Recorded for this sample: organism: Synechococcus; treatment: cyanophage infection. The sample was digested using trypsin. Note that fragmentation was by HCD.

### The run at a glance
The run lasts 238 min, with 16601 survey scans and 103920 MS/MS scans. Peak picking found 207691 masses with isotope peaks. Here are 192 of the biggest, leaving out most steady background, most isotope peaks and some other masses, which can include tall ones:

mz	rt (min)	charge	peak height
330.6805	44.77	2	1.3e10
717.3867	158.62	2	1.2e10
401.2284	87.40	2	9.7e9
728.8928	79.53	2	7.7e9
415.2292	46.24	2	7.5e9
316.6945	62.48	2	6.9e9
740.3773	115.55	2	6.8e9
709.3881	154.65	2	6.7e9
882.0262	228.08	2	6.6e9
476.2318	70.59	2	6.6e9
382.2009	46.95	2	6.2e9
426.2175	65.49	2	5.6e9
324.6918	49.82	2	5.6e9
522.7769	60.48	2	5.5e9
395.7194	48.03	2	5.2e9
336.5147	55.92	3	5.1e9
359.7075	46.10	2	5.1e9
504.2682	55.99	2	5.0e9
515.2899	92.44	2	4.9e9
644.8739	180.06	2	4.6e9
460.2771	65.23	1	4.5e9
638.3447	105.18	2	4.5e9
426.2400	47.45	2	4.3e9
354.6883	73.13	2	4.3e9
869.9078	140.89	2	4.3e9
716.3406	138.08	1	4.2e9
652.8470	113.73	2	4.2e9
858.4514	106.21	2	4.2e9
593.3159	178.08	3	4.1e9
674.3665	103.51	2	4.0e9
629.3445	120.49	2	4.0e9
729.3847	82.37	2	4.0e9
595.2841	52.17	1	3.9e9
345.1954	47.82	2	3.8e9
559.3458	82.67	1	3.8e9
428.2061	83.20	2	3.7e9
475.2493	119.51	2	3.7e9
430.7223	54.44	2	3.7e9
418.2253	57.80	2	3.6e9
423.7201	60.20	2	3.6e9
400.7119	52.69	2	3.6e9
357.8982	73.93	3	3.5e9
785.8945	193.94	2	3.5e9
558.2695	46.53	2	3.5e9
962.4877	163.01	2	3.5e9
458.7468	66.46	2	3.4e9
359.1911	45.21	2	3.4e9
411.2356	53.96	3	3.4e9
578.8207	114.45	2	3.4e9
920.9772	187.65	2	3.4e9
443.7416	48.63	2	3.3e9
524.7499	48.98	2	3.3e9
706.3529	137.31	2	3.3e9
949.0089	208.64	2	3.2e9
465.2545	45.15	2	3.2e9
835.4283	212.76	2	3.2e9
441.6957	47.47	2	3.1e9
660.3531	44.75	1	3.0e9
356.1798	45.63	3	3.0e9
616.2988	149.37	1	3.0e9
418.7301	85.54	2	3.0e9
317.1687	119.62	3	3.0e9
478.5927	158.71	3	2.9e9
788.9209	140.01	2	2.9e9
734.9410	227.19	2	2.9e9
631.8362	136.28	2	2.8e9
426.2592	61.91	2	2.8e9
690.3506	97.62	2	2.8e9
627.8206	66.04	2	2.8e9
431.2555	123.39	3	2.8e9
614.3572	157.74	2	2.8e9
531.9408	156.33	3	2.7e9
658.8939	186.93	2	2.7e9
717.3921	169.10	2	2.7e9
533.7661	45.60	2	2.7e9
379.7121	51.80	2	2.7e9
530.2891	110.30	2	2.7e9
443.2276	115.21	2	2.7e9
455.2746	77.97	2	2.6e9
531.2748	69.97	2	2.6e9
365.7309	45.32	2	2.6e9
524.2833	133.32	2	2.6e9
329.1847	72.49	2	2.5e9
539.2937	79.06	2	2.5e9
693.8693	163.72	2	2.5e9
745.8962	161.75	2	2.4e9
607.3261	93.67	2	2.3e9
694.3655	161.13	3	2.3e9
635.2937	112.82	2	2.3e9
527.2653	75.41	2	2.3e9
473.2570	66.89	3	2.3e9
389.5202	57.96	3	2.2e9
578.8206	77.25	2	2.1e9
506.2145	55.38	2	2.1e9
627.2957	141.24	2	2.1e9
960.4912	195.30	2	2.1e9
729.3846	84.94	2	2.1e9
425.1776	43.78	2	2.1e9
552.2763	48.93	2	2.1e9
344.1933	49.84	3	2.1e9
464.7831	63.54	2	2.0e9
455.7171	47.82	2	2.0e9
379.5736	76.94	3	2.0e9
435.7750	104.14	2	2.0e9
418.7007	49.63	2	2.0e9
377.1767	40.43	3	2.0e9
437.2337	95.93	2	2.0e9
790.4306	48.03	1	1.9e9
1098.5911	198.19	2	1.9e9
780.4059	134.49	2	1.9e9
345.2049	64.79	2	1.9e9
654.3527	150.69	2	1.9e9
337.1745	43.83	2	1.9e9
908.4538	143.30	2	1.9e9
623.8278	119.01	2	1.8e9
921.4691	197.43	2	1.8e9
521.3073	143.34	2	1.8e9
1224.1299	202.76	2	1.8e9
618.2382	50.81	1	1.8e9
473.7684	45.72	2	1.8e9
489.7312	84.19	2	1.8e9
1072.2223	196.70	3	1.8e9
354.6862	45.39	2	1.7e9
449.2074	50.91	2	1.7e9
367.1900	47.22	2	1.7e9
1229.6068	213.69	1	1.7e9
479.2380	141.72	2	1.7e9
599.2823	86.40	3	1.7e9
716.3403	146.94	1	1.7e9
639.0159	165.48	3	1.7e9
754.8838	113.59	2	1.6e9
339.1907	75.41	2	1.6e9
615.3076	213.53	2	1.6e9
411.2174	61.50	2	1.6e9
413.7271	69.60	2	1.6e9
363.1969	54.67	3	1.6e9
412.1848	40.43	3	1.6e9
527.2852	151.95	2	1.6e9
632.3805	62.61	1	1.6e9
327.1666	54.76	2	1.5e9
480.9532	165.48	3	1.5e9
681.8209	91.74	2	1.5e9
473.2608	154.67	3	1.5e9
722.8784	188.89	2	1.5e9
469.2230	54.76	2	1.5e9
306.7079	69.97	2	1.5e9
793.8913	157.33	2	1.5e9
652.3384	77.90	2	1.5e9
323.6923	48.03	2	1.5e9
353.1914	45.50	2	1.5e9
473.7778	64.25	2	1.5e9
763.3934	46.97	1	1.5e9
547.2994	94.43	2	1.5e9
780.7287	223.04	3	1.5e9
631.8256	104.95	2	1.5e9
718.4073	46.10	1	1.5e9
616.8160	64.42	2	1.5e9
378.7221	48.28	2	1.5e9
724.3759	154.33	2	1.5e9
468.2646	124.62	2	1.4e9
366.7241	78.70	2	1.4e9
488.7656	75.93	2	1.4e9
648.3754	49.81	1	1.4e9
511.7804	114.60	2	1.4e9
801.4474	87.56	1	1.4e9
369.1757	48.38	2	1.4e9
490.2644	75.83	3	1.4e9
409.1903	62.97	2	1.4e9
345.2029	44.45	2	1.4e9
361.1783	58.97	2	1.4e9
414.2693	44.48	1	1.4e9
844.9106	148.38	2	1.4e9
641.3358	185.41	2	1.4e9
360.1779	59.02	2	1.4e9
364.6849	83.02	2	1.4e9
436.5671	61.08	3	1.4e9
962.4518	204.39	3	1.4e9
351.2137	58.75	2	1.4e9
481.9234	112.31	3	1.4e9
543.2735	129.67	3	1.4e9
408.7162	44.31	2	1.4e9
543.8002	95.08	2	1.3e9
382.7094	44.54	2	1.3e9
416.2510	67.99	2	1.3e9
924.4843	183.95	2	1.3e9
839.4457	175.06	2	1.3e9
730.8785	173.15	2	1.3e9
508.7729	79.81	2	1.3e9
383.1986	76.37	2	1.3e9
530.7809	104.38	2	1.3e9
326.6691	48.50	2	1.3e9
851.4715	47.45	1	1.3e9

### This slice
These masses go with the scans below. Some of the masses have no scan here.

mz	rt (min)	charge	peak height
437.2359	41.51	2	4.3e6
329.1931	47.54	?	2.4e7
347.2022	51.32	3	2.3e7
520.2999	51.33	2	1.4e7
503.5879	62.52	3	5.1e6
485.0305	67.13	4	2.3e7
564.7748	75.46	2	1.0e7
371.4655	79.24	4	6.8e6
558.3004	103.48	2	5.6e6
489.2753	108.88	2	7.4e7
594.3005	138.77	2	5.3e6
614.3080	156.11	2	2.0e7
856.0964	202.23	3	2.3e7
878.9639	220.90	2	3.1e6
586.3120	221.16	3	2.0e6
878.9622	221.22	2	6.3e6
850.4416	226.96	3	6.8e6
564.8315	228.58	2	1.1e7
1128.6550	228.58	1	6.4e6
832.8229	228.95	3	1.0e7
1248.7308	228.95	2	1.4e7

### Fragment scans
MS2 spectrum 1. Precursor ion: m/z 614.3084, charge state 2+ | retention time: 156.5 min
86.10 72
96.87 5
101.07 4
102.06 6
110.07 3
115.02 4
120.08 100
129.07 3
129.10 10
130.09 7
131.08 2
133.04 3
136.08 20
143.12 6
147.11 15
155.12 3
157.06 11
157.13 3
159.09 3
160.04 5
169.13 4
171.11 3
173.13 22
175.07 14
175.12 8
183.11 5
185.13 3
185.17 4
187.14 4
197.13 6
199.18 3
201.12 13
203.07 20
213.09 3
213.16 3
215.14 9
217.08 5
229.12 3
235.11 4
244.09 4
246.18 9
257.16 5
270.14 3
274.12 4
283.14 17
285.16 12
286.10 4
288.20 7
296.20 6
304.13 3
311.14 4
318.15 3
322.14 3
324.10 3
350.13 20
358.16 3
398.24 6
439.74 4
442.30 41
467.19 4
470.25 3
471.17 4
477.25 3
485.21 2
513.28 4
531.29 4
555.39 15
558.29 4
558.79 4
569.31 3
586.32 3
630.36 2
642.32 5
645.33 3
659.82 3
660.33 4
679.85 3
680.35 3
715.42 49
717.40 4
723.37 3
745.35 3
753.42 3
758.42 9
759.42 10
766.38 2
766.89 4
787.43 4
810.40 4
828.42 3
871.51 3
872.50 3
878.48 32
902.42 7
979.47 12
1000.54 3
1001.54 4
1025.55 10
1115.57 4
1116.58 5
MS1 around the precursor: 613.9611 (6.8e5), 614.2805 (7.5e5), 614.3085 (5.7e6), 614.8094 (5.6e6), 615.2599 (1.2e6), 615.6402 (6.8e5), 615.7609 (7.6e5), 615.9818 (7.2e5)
Call: SDFYC[Carbamidomethyl]LPVVK (prob. 99%)
Fragment assignments: y1 (147.11), y2 (246.18), y4 (442.30), y5 (555.39), y6 (715.42), y7 (878.48), y7++ (439.74), y8 (1025.55), y8++ (513.28), b2 (203.07), b3 (350.13), y1-H2O (129.10), y1-NH3 (130.09), a2 (175.07), a3 (322.14), int PV-CO (169.13), int PV (197.13), int C[Carbamidomethyl]L (274.12), int FY-CO (283.14), int PVV (296.20), int FY (311.14), int YC[Carbamidomethyl] (324.10), int C[Carbamidomethyl]LPV (470.25), int FYC[Carbamidomethyl] (471.17), imm. L/I (86.10), imm. F (120.08), imm. C(cam) (133.04), imm. Y (136.08)

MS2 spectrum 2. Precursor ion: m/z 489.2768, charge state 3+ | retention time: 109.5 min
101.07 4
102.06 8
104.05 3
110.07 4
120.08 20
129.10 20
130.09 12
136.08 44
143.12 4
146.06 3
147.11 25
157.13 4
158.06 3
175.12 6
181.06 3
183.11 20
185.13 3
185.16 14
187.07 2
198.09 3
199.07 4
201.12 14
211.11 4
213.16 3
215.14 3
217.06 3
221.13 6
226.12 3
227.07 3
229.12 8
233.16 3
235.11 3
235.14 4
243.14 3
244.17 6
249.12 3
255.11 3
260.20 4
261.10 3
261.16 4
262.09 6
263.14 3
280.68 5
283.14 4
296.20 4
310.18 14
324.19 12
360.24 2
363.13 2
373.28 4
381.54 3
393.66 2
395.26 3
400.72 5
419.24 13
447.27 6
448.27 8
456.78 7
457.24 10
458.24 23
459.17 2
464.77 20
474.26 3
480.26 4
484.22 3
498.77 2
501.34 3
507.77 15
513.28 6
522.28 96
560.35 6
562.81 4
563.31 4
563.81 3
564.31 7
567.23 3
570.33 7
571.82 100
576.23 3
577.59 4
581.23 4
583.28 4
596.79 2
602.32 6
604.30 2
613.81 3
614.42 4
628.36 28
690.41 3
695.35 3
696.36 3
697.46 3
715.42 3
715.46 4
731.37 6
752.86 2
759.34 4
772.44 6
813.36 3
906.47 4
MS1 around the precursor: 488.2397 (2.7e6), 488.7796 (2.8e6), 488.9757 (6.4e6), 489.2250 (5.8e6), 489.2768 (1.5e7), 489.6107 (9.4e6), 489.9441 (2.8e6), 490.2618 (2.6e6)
Call: [Gln->pyro-Glu]-QVLVDRPDLSGRK (prob. 99%)
Fragment assignments: y1 (147.11), y3 (360.24), y4 (447.27), y5 (560.35), y5++ (280.68), y7 (772.44), y8++ (464.77), y9++ (522.28), y10++ (571.82), y10+++ (381.54), y11++ (628.36), y11+++ (419.24), b2 (211.11), b3 (324.19), b8 (906.47), y1-H2O (129.10), y1-NH3 (130.09), y9-H2O++ (513.28), y10-H2O++ (562.81), a2 (183.11), a3 (296.20), int VL-CO (185.16), int LS (201.12), int VL (213.16), int DL (229.12), int DRPD (484.22), imm. Q (101.07), y10-H2O++ M+1 (563.31)

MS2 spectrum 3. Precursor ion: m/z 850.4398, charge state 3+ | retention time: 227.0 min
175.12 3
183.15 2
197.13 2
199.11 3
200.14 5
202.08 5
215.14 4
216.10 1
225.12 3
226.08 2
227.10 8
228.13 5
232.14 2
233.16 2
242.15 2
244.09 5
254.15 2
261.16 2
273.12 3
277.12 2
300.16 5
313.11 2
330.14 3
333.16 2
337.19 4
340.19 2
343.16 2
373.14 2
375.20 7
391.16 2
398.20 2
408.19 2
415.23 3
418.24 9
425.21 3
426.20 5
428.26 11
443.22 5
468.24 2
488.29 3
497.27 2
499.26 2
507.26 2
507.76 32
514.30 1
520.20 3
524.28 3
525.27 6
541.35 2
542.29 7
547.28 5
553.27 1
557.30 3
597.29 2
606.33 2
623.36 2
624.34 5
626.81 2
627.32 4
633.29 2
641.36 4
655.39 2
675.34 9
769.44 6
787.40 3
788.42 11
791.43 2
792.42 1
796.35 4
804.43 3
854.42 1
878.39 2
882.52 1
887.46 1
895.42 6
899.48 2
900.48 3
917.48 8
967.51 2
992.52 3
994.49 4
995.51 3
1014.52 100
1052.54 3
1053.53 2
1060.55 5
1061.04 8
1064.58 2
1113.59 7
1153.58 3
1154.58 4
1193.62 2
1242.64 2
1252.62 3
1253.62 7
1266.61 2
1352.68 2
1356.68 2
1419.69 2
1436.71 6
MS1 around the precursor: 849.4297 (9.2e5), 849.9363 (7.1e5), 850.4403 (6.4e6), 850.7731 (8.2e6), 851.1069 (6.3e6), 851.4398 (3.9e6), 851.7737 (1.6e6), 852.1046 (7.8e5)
Call: SNAGLVVYLFENEVPEIQEGSVR (prob. 98%)
Fragment assignments: y1 (175.12), y4 (418.24), y5 (547.28), y6 (675.34), y7 (788.42), y9 (1014.52), y9++ (507.76), y10 (1113.59), y10++ (557.30), y11 (1242.64), y12 (1356.68), b2 (202.08), b3 (273.12), b4 (330.14), b5 (443.22), b6 (542.29), b7 (641.36), b8 (804.43), b10 (1064.58), b11 (1193.62), b13 (1436.71), y9-NH3++ (499.26), y17-H2O++ (995.51), b4-NH3 (313.11), b5-H2O (425.21), b5-NH3 (426.20), b6-H2O (524.28), b6-NH3 (525.27), b7-H2O (623.36), b7-NH3 (624.34), b8-NH3 (787.40), b9-NH3 (900.48), b13-NH3 (1419.69), a5 (415.23), a6 (514.30), int VP (197.13), int PE-CO (199.11), int EN-CO (216.10), int EN-H2O (226.08), int PE (227.10), int LF-CO (233.16), int IQ (242.15), int EN (244.09), int LF (261.16), int FE (277.12), int PEI (340.19), int NEV (343.16), int ENE (373.14), int FEN (391.16), int PEIQ (468.24), int FENE (520.20), int YLFE (553.27), int PEIQE (597.29)
Probably co-isolated: ELGMPIIMHDFITGGFTANTGLSK [z=3] - b3 (300.16), y8 (791.43), y11 (1052.54), y12 (1153.58)

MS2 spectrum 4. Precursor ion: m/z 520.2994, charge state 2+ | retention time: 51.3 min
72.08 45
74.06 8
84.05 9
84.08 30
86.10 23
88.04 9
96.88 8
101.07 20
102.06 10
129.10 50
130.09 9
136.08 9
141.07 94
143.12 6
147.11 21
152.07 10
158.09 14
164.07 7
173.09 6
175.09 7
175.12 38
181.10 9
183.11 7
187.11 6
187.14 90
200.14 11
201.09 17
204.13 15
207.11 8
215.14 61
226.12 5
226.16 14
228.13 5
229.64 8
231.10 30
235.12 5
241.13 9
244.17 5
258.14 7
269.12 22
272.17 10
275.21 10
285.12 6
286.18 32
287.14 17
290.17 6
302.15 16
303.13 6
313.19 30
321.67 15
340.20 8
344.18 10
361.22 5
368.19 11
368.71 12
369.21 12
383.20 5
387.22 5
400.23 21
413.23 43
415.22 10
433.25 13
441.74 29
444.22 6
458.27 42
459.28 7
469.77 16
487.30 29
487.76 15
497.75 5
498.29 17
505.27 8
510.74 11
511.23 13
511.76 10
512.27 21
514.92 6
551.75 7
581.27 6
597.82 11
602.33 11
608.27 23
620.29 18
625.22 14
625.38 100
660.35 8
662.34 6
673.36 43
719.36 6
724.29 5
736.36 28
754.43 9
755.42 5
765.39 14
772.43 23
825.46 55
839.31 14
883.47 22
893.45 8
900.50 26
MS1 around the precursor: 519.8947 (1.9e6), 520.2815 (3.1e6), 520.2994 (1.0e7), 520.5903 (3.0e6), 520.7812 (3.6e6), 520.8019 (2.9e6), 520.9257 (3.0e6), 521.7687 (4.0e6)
Call: TLAEPKPQR (prob. 99%)
Fragment assignments: y1 (175.12), y3 (400.23), y5 (625.38), y5++ (313.19), y7 (825.46), y7++ (413.23), y8++ (469.77), b2 (215.14), b3 (286.18), b4 (415.22), b5 (512.27), b8++ (433.25), y1-NH3 (158.09), y6-H2O++ (368.71), a1 (74.06), a2 (187.14), a4 (387.22), imm. E-H2O (84.05), imm. K-NH3 (84.08), imm. L/I (86.10), imm. Q (101.07), imm. E (102.06)

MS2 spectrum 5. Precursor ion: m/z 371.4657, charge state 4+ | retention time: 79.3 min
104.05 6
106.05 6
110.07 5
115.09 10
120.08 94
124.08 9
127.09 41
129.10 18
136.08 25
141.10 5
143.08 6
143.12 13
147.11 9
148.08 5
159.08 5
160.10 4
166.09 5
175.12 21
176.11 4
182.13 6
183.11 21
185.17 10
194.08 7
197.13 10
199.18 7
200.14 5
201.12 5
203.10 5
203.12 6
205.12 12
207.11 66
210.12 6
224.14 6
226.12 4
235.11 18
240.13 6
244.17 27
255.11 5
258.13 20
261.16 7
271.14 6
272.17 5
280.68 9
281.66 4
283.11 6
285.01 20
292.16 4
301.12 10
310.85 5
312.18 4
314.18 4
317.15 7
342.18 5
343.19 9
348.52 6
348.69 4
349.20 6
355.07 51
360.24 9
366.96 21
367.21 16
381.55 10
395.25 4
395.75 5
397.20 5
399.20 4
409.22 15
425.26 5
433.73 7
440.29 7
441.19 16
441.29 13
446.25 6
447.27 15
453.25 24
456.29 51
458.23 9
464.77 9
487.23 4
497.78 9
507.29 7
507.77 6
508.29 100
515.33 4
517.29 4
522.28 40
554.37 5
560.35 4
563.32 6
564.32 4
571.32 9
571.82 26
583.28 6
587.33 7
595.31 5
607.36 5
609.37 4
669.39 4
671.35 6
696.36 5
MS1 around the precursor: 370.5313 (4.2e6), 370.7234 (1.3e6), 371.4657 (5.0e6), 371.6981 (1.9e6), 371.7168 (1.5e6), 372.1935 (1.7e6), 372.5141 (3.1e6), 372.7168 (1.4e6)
Relative to scan 2, the neutral mass is about 17.03 Da heavier. Shared peaks include scan 2's y3, y4, y5, y5++, y8++, y9++, y10++ and y10+++.
Call: QVLVDRPDLSGRK (prob. 99%)
Fragment assignments: y1 (147.11), y3 (360.24), y4 (447.27), y4++ (224.14), y5 (560.35), y5++ (280.68), y8++ (464.77), y9++ (522.28), y9+++ (348.52), y10++ (571.82), y10+++ (381.55), b4 (440.29), b12+++ (446.25), y1-H2O (129.10), y5-NH3++ (272.17), b2-H2O (210.12), b8-H2O++ (453.25), a2 (200.14), precursor-H2O++++ (366.96), precursor-NH3++++ (367.21)

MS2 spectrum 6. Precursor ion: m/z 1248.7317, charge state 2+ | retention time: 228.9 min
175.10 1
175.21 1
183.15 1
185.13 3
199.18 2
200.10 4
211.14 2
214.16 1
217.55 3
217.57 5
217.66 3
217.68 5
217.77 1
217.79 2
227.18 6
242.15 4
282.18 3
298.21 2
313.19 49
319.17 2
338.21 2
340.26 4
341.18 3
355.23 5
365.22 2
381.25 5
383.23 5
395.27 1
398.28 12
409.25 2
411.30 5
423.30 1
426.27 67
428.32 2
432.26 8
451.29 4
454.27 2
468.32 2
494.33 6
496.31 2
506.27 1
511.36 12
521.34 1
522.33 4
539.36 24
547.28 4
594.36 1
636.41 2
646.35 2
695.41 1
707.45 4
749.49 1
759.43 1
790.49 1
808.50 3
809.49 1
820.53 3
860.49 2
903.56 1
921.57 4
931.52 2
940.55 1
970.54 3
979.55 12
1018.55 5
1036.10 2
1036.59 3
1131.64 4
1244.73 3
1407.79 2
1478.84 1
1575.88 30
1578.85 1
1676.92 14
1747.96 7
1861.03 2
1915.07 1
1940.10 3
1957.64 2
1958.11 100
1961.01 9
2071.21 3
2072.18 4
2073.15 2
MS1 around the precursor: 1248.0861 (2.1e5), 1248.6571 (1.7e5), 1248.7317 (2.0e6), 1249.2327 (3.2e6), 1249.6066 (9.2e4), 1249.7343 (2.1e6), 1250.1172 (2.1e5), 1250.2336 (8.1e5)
Call: IAQLIPLATPAYLLSATLVDLGSR (prob. 99%)
Fragment assignments: y3 (319.17), y4 (432.26), y5 (547.28), y6 (646.35), y7 (759.43), y8 (860.49), y9 (931.52), y10 (1018.55), y11 (1131.64), y12 (1244.73), y13 (1407.79), y15 (1575.88), y16 (1676.92), y17 (1747.96), y18 (1861.03), y19 (1958.11), y19++ (979.55), y20++ (1036.10), b2 (185.13), b3 (313.19), b4 (426.27), b5 (539.36), b6 (636.41), b7 (749.49), b8 (820.53), b9 (921.57), y19-H2O (1940.10), y19-H2O++ (970.54), b4-NH3 (409.25), b5-H2O (521.34), b5-NH3 (522.33), b9-H2O (903.56), a4 (398.28), a5 (511.36), int IP-CO (183.15), int LI-CO (199.18), int AQ (200.10), int IP (211.14), int QL-CO (214.16), int LI (227.18), int QL (242.15), int PLA (282.18), int ATPA (341.18), int QLI (355.23), int PLAT (383.23), int IPLA (395.27), y20++ M+1 (1036.59)

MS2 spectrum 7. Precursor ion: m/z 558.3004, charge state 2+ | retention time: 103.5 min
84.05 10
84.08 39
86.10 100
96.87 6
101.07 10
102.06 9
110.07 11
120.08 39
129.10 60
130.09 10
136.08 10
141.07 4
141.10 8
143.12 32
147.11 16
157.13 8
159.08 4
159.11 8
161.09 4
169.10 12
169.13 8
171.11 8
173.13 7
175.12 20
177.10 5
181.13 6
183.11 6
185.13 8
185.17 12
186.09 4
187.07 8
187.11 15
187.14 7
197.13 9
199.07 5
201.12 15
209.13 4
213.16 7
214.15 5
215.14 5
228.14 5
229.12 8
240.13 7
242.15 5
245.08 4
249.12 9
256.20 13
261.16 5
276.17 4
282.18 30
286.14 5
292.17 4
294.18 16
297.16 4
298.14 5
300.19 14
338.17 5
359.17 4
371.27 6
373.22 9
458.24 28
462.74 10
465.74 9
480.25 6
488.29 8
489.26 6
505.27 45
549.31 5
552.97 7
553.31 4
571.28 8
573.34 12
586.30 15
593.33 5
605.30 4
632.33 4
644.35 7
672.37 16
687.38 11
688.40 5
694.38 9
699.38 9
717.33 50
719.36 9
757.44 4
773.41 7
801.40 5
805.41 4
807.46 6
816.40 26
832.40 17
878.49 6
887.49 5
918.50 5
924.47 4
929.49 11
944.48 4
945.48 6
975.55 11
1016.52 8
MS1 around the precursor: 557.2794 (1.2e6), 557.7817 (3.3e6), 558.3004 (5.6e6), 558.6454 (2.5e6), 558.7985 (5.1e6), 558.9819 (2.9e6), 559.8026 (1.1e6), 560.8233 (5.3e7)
Call: VSLVMQPGER (prob. 99%)
Fragment assignments: y1 (175.12), y4 (458.24), y5 (586.30), y6 (717.33), y6++ (359.17), y7 (816.40), y8 (929.49), y9 (1016.52), b2 (187.11), b3 (300.19), b2-H2O (169.10), b3-H2O (282.18), a2 (159.11), imm. E-H2O (84.05), imm. L/I (86.10), imm. Q (101.07), imm. E (102.06)

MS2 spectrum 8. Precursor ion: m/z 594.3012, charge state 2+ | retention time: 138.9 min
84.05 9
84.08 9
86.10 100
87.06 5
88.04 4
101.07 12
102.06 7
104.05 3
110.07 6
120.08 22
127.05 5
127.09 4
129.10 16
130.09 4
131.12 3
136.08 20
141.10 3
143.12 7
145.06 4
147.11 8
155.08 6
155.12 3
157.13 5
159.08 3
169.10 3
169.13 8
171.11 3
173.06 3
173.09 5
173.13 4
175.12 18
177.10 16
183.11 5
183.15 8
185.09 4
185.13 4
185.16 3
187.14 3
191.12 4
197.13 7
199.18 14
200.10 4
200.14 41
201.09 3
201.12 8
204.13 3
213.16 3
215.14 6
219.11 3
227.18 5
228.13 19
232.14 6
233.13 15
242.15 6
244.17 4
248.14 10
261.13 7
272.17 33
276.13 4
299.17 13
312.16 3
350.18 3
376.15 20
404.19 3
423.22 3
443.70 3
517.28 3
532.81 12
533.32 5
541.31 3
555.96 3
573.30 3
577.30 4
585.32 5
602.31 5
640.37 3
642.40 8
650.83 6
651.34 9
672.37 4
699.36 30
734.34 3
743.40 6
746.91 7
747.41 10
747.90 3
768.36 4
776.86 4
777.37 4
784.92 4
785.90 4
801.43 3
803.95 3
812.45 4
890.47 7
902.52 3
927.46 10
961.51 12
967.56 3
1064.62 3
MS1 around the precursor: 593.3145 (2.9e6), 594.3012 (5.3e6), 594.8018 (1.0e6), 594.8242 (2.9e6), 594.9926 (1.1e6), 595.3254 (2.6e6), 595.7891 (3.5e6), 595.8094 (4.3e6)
Call: M[Oxidation]IDLPPIC[Carbamidomethyl]GR (prob. 99%)
Fragment assignments: y1 (175.12), y2 (232.14), y5 (602.31), y6 (699.36), y6++ (350.18), y7 (812.45), y8 (927.46), b2 (261.13), b3 (376.15), b2-CH4SO (197.13), b3-CH4SO (312.16), a2 (233.13), int DLPP (423.22), imm. L/I (86.10), imm. D (88.04), imm. M (104.05)

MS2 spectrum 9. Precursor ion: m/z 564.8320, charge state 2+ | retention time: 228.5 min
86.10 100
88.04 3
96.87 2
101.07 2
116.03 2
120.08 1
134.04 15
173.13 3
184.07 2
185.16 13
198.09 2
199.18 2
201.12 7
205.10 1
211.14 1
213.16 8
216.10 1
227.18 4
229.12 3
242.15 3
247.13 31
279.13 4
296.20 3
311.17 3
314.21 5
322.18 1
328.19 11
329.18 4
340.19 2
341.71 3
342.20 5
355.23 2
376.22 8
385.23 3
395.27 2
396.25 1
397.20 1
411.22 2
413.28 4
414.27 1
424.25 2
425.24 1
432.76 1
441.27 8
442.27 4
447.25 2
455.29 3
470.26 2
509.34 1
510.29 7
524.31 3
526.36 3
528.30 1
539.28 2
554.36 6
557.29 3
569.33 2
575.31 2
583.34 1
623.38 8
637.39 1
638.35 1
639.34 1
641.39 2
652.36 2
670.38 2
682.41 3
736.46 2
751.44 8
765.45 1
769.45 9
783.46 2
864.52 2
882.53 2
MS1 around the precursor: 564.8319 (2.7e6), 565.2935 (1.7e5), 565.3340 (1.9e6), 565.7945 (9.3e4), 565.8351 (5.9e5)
Call: LVDLLQSLLD (prob. 99%)
Fragment assignments: y1 (134.04), y2 (247.13), y4 (447.25), y5 (575.31), b2 (213.16), b3 (328.19), b4 (441.27), b5 (554.36), b6 (682.41), b7 (769.45), b8 (882.53), y1-H2O (116.03), y2-H2O (229.12), y3-H2O (342.20), y5-H2O (557.29), y6-H2O (670.38), y7-H2O (783.46), b7-H2O (751.44), b8-H2O (864.52), a2 (185.16), a4 (413.28), a5 (526.36), int SL-CO (173.13), int QS-H2O (198.09), int LL-CO (199.18), int SL (201.12), int QS (216.10), int LL (227.18), int LQ (242.15), int SLL-H2O (296.20), int LQS-H2O (311.17), int SLL (314.21), int LQS (329.18), int LLQ (355.23), int LLQS (442.27), int DLLQ (470.26), imm. L/I (86.10), imm. D (88.04), imm. Q (101.07)

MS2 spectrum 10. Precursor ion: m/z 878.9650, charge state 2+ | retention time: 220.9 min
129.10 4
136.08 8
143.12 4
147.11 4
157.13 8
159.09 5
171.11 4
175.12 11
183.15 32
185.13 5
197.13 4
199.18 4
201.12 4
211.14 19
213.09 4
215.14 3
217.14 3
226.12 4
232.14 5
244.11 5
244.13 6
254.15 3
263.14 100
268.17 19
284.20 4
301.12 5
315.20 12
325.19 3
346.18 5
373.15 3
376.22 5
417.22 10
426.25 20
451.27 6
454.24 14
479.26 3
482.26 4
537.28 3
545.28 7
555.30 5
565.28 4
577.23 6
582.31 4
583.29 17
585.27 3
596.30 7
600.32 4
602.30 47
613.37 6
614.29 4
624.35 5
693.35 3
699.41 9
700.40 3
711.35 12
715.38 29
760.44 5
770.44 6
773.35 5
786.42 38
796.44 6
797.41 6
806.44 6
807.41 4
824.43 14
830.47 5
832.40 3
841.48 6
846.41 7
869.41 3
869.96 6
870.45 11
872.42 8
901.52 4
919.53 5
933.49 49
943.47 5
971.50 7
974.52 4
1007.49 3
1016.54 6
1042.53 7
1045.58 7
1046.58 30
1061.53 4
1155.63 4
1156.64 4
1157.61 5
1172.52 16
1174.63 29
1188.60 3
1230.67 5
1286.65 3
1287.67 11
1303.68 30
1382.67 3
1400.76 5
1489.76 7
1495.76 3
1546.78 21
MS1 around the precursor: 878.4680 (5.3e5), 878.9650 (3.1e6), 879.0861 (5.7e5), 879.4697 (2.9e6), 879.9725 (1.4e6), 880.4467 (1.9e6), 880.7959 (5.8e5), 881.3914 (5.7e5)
Call: PLGWEQLFALGQANGR (prob. 99%)
Fragment assignments: y1 (175.12), y2 (232.14), y3 (346.18), y4 (417.22), y5 (545.28), y6 (602.30), y7 (715.38), y8 (786.42), y9 (933.49), y10 (1046.58), y11 (1174.63), y12 (1303.68), y13 (1489.76), y14 (1546.78), b2 (211.14), b3 (268.17), b4 (454.24), b5 (583.29), b6 (711.35), b7 (824.43), b8 (971.50), b9 (1042.53), b10 (1155.63), y6-NH3 (585.27), y11-NH3 (1157.61), y12-NH3 (1286.65), b5-H2O (565.28), b7-NH3 (807.41), a2 (183.15), a4 (426.25), precursor-H2O++ (869.96), precursor-NH3++ (870.45), int LG-CO (143.12), int AL-CO (157.13), int LG (171.11), int AL (185.13), int GW (244.11), int GWE (373.15), imm. W (159.09)

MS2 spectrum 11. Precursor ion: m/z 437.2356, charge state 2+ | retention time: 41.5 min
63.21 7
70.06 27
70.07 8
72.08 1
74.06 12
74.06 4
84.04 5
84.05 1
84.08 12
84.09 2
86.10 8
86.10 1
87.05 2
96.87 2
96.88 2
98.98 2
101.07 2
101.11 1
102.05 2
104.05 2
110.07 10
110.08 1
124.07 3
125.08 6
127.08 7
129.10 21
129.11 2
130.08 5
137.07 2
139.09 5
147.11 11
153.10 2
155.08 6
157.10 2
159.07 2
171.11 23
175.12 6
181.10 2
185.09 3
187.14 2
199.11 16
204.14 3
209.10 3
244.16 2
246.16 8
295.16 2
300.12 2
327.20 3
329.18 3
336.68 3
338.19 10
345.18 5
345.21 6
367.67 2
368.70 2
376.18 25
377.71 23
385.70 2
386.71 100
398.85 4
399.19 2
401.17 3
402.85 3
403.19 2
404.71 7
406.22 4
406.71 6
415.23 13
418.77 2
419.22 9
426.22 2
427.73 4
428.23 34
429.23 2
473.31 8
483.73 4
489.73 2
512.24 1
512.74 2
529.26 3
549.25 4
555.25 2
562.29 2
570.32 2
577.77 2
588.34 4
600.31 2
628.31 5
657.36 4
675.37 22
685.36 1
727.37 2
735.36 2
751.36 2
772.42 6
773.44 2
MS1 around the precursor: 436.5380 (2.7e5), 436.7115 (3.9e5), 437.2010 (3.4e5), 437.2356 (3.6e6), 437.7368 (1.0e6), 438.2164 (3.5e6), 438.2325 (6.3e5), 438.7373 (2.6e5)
Call: TPSDKPTK (prob. 90%)
Fragment assignments: y1 (147.11), y3 (345.21), y4 (473.31), y5 (588.34), y6 (675.37), y6++ (338.19), y7 (772.42), y7++ (386.71), b2 (199.11), b4 (401.17), b5 (529.26), b7 (727.37), y1-NH3 (130.08), y3-H2O (327.20), y5-H2O (570.32), y6-H2O (657.36), y6-H2O++ (329.18), y7-H2O++ (377.71), b2-H2O (181.10), a1 (74.06), a2 (171.11), precursor-H2O++ (428.23), int PS-CO (157.10), int PS (185.09), int PSD (300.12), imm. P (70.06), imm. K-NH3 (84.08), imm. K (101.11)

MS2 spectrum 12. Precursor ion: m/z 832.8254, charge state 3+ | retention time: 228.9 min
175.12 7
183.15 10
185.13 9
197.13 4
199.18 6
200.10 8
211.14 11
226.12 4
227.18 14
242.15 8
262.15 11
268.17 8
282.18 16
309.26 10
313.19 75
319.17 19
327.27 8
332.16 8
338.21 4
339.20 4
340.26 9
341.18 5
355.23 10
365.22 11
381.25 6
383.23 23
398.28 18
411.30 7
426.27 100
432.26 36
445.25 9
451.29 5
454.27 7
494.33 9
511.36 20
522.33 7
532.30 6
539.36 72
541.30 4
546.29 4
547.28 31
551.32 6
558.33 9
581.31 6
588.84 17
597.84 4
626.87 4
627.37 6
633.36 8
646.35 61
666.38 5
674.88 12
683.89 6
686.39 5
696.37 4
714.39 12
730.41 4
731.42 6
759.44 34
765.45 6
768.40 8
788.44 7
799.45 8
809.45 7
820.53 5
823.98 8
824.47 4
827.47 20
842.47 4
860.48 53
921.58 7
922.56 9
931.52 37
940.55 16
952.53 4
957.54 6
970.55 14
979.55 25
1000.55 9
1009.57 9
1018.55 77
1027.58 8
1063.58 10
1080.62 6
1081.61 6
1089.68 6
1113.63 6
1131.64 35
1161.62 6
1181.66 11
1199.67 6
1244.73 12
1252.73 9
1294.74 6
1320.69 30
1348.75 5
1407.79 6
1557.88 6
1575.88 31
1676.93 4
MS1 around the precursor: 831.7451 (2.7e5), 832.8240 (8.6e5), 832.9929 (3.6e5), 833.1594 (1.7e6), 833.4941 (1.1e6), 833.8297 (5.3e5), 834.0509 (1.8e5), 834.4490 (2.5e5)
Same neutral mass as scan 6, in a different charge state and at about the same time. Recurring here: scan 6's y9, y10, y11, y12, y13, y15, y16 and y19++.
Call: IAQLIPLATPAYLLSATLVDLGSR (prob. 90%)
Fragment assignments: y1 (175.12), y2 (262.15), y3 (319.17), y4 (432.26), y5 (547.28), y6 (646.35), y7 (759.44), y8 (860.48), y9 (931.52), y10 (1018.55), y11 (1131.64), y12 (1244.73), y13 (1407.79), y15 (1575.88), y15++ (788.44), y16 (1676.93), y19++ (979.55), b2 (185.13), b3 (313.19), b4 (426.27), b5 (539.36), b8 (820.53), b9 (921.58), b11 (1089.68), b12 (1252.73), y8-H2O (842.47), y10-H2O (1000.55), y11-H2O (1113.63), y15-H2O (1557.88), y19-H2O++ (970.55), y20-NH3++ (1027.58), b5-NH3 (522.33), a4 (398.28), a5 (511.36), int IP-CO (183.15), int LI-CO (199.18), int AQ (200.10), int IP (211.14), int LI (227.18), int QL (242.15), int PLA (282.18), int PAY (332.16), int ATPA (341.18), int QLI (355.23), int PLAT (383.23), int PAYL (445.25), int PLATPA (551.32), int PAYLL (558.33)

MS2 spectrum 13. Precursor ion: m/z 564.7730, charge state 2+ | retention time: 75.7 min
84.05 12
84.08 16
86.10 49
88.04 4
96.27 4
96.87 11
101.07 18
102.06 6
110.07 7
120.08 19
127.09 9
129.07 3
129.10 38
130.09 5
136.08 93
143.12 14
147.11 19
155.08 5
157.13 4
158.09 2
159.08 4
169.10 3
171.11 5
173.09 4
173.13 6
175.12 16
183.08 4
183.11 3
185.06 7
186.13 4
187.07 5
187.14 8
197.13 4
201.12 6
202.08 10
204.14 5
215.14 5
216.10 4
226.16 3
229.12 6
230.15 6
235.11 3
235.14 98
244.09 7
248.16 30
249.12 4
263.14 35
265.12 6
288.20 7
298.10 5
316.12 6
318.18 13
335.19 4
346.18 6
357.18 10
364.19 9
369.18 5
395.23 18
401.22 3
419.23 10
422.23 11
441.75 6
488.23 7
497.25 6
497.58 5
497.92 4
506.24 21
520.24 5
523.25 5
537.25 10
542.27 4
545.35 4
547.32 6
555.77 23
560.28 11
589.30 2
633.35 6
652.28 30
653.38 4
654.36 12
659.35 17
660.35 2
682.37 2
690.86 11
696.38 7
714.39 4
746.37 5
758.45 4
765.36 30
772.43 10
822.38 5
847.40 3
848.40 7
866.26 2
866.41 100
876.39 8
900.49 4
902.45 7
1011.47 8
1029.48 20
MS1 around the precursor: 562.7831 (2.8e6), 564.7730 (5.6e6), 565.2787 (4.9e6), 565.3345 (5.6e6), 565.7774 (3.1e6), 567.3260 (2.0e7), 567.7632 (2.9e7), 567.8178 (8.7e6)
Call: VYTLDDSSTK (prob. 99%)
Fragment assignments: y1 (147.11), y2 (248.16), y3 (335.19), y4 (422.23), y5 (537.25), y6 (652.28), y7 (765.36), y8 (866.41), y9 (1029.48), b2 (263.14), b3 (364.19), y1-H2O (129.10), y1-NH3 (130.09), y2-H2O (230.15), y8-H2O (848.40), y9-H2O (1011.47), y9-H2O++ (506.24), b3-H2O (346.18), a2 (235.14), precursor-H2O++ (555.77), int TL-CO (187.14), int TL-H2O (197.13), int LD-CO (201.12), int TL (215.14), int LD (229.12), int YT (265.12), imm. K-NH3 (84.08), imm. L/I (86.10), imm. D (88.04), imm. Y (136.08)

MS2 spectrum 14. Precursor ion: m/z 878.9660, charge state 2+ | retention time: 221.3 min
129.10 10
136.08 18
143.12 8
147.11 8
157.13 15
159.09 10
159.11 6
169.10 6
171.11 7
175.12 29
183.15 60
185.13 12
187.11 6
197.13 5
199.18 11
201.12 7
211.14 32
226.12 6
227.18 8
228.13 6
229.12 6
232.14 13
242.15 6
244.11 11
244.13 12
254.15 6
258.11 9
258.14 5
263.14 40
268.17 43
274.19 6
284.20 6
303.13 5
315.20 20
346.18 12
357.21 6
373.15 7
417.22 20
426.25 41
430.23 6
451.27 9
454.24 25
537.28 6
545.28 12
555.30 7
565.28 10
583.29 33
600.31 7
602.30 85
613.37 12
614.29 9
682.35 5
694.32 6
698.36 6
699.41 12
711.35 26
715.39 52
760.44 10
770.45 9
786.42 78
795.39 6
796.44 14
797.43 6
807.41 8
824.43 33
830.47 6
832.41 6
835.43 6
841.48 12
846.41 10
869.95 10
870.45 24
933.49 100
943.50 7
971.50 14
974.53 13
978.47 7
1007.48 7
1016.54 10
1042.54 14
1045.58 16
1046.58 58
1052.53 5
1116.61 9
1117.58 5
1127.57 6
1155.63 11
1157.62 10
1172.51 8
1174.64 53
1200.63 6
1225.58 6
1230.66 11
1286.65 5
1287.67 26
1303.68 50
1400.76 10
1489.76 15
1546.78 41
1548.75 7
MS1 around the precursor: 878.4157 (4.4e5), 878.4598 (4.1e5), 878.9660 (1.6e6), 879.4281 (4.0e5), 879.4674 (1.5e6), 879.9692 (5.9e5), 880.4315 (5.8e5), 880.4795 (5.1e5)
Same precursor as scan 10 and at about the same time. Recurring here: that scan's y7, y8, y9, y10, y11, y12, y13 and y14.
Call: PLGWEQLFALGQANGR (prob. 99%)
Fragment assignments: y1 (175.12), y2 (232.14), y3 (346.18), y4 (417.22), y5 (545.28), y6 (602.30), y7 (715.39), y8 (786.42), y9 (933.49), y10 (1046.58), y11 (1174.64), y12 (1303.68), y13 (1489.76), y14 (1546.78), b2 (211.14), b3 (268.17), b4 (454.24), b5 (583.29), b6 (711.35), b7 (824.43), b8 (971.50), b9 (1042.54), y7-NH3 (698.36), y12-NH3 (1286.65), b5-H2O (565.28), b6-NH3 (694.32), b7-NH3 (807.41), a2 (183.15), a4 (426.25), a8 (943.50), precursor-H2O++ (869.95), precursor-NH3++ (870.45), int LG-CO (143.12), int AL-CO (157.13), int LG (171.11), int AL (185.13), int QL (242.15), int GW (244.11), int EQ (258.11), int GWE (373.15), imm. W (159.09)

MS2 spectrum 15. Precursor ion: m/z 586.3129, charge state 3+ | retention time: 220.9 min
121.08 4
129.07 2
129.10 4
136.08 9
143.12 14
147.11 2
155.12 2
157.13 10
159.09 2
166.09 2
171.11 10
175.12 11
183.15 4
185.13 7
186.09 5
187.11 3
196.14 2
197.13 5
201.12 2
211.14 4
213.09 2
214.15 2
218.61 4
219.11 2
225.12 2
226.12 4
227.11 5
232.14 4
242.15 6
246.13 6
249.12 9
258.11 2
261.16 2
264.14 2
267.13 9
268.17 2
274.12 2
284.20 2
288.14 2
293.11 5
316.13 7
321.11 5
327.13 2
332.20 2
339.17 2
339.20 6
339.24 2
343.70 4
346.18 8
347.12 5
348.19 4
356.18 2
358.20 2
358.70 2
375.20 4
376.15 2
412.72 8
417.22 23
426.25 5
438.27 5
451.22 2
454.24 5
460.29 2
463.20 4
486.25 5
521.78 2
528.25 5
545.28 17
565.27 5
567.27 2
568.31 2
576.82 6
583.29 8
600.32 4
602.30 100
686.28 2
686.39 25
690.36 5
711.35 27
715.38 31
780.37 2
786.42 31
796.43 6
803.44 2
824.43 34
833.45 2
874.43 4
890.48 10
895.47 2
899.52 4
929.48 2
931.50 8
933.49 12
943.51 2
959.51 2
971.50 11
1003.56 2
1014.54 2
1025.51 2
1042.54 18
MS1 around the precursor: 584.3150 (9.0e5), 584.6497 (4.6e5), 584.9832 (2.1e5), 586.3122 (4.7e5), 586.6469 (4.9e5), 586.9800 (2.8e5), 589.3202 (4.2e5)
Same neutral mass as scan 14, at another charge and at about the same time. The peaks in common include that scan's y2, y3, y4, y5, y6, y7, y8 and y9.
Call: PLGWEQLFALGQANGR (prob. 99%)
Fragment assignments: y1 (175.12), y2 (232.14), y3 (346.18), y4 (417.22), y5 (545.28), y6 (602.30), y7 (715.38), y7++ (358.20), y8 (786.42), y9 (933.49), b2 (211.14), b3 (268.17), b4 (454.24), b5 (583.29), b6 (711.35), b7 (824.43), b8 (971.50), b9 (1042.54), y5-NH3 (528.25), b5-H2O (565.27), b9-NH3 (1025.51), a2 (183.15), a4 (426.25), a7 (796.43), a9 (1014.54), int LG-CO (143.12), int AL-CO (157.13), int LG (171.11), int AL (185.13), int GQ (186.09), int QL-CO (214.15), int FA (219.11), int QL (242.15), int EQ (258.11), int LF (261.16), int WE-CO (288.14), int WE (316.13), int LFA (332.20), imm. W (159.09)

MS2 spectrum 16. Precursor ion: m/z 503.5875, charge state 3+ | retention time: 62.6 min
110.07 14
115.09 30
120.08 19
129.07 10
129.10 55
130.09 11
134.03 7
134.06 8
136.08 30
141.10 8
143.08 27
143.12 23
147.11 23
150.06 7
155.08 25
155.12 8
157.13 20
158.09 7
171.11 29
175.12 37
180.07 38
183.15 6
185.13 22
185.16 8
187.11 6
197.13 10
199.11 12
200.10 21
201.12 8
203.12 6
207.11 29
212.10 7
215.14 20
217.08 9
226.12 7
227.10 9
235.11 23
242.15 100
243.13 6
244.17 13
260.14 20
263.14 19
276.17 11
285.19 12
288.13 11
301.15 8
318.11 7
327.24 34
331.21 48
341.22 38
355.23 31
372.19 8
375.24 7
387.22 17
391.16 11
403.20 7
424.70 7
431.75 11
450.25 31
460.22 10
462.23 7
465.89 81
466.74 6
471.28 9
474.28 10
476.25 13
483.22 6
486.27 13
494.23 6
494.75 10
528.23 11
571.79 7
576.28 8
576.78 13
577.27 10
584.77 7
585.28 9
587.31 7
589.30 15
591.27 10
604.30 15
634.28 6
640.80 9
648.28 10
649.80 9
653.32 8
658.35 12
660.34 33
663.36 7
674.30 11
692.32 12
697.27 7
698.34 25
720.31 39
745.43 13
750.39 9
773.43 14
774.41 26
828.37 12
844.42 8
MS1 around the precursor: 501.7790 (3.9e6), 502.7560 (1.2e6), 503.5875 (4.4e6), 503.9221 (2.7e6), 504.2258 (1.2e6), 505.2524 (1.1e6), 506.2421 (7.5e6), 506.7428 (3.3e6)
Call: LPQ[Deamidated]QQYSGHQPPK (prob. 40%); else LPQQ[Deamidated]QYSGHQPPK (prob. 30%); else LPQQQ[Deamidated]YSGHQPPK (prob. 25%)
Positional isomers that this scan does not fully resolve.
Fragment assignments under the best match: y1 (147.11), y2 (244.17), y3 (341.22), y3++ (171.11), y6 (663.36), y7 (750.39), y10++ (585.28), y11++ (649.80), y12++ (698.34), y12+++ (465.89), b10++ (584.77), y1-H2O (129.10), y1-NH3 (130.09), y5-NH3 (589.30), y10-H2O++ (576.28), y10-NH3++ (576.78), y11-H2O++ (640.80), a2 (183.15), imm. H (110.07), imm. Y (136.08)

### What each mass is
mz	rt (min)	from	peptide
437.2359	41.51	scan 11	TPSDKPTK
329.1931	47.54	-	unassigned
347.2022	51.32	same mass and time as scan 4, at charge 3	TLAEPKPQR
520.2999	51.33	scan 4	TLAEPKPQR
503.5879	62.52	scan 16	LPQ[Deamidated]QQYSGHQPPK (site uncertain)
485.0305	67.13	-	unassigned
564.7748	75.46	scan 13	VYTLDDSSTK
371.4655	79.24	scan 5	QVLVDRPDLSGRK
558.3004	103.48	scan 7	VSLVMQPGER
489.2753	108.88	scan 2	[Gln->pyro-Glu]-QVLVDRPDLSGRK
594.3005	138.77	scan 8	M[Oxidation]IDLPPIC[Carbamidomethyl]GR
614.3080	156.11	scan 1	SDFYC[Carbamidomethyl]LPVVK
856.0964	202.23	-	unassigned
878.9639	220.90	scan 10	PLGWEQLFALGQANGR
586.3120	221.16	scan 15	PLGWEQLFALGQANGR
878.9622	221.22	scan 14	PLGWEQLFALGQANGR
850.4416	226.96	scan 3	SNAGLVVYLFENEVPEIQEGSVR
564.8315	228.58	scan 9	LVDLLQSLLD
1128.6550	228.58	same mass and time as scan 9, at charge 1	LVDLLQSLLD
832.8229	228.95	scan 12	IAQLIPLATPAYLLSATLVDLGSR
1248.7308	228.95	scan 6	IAQLIPLATPAYLLSATLVDLGSR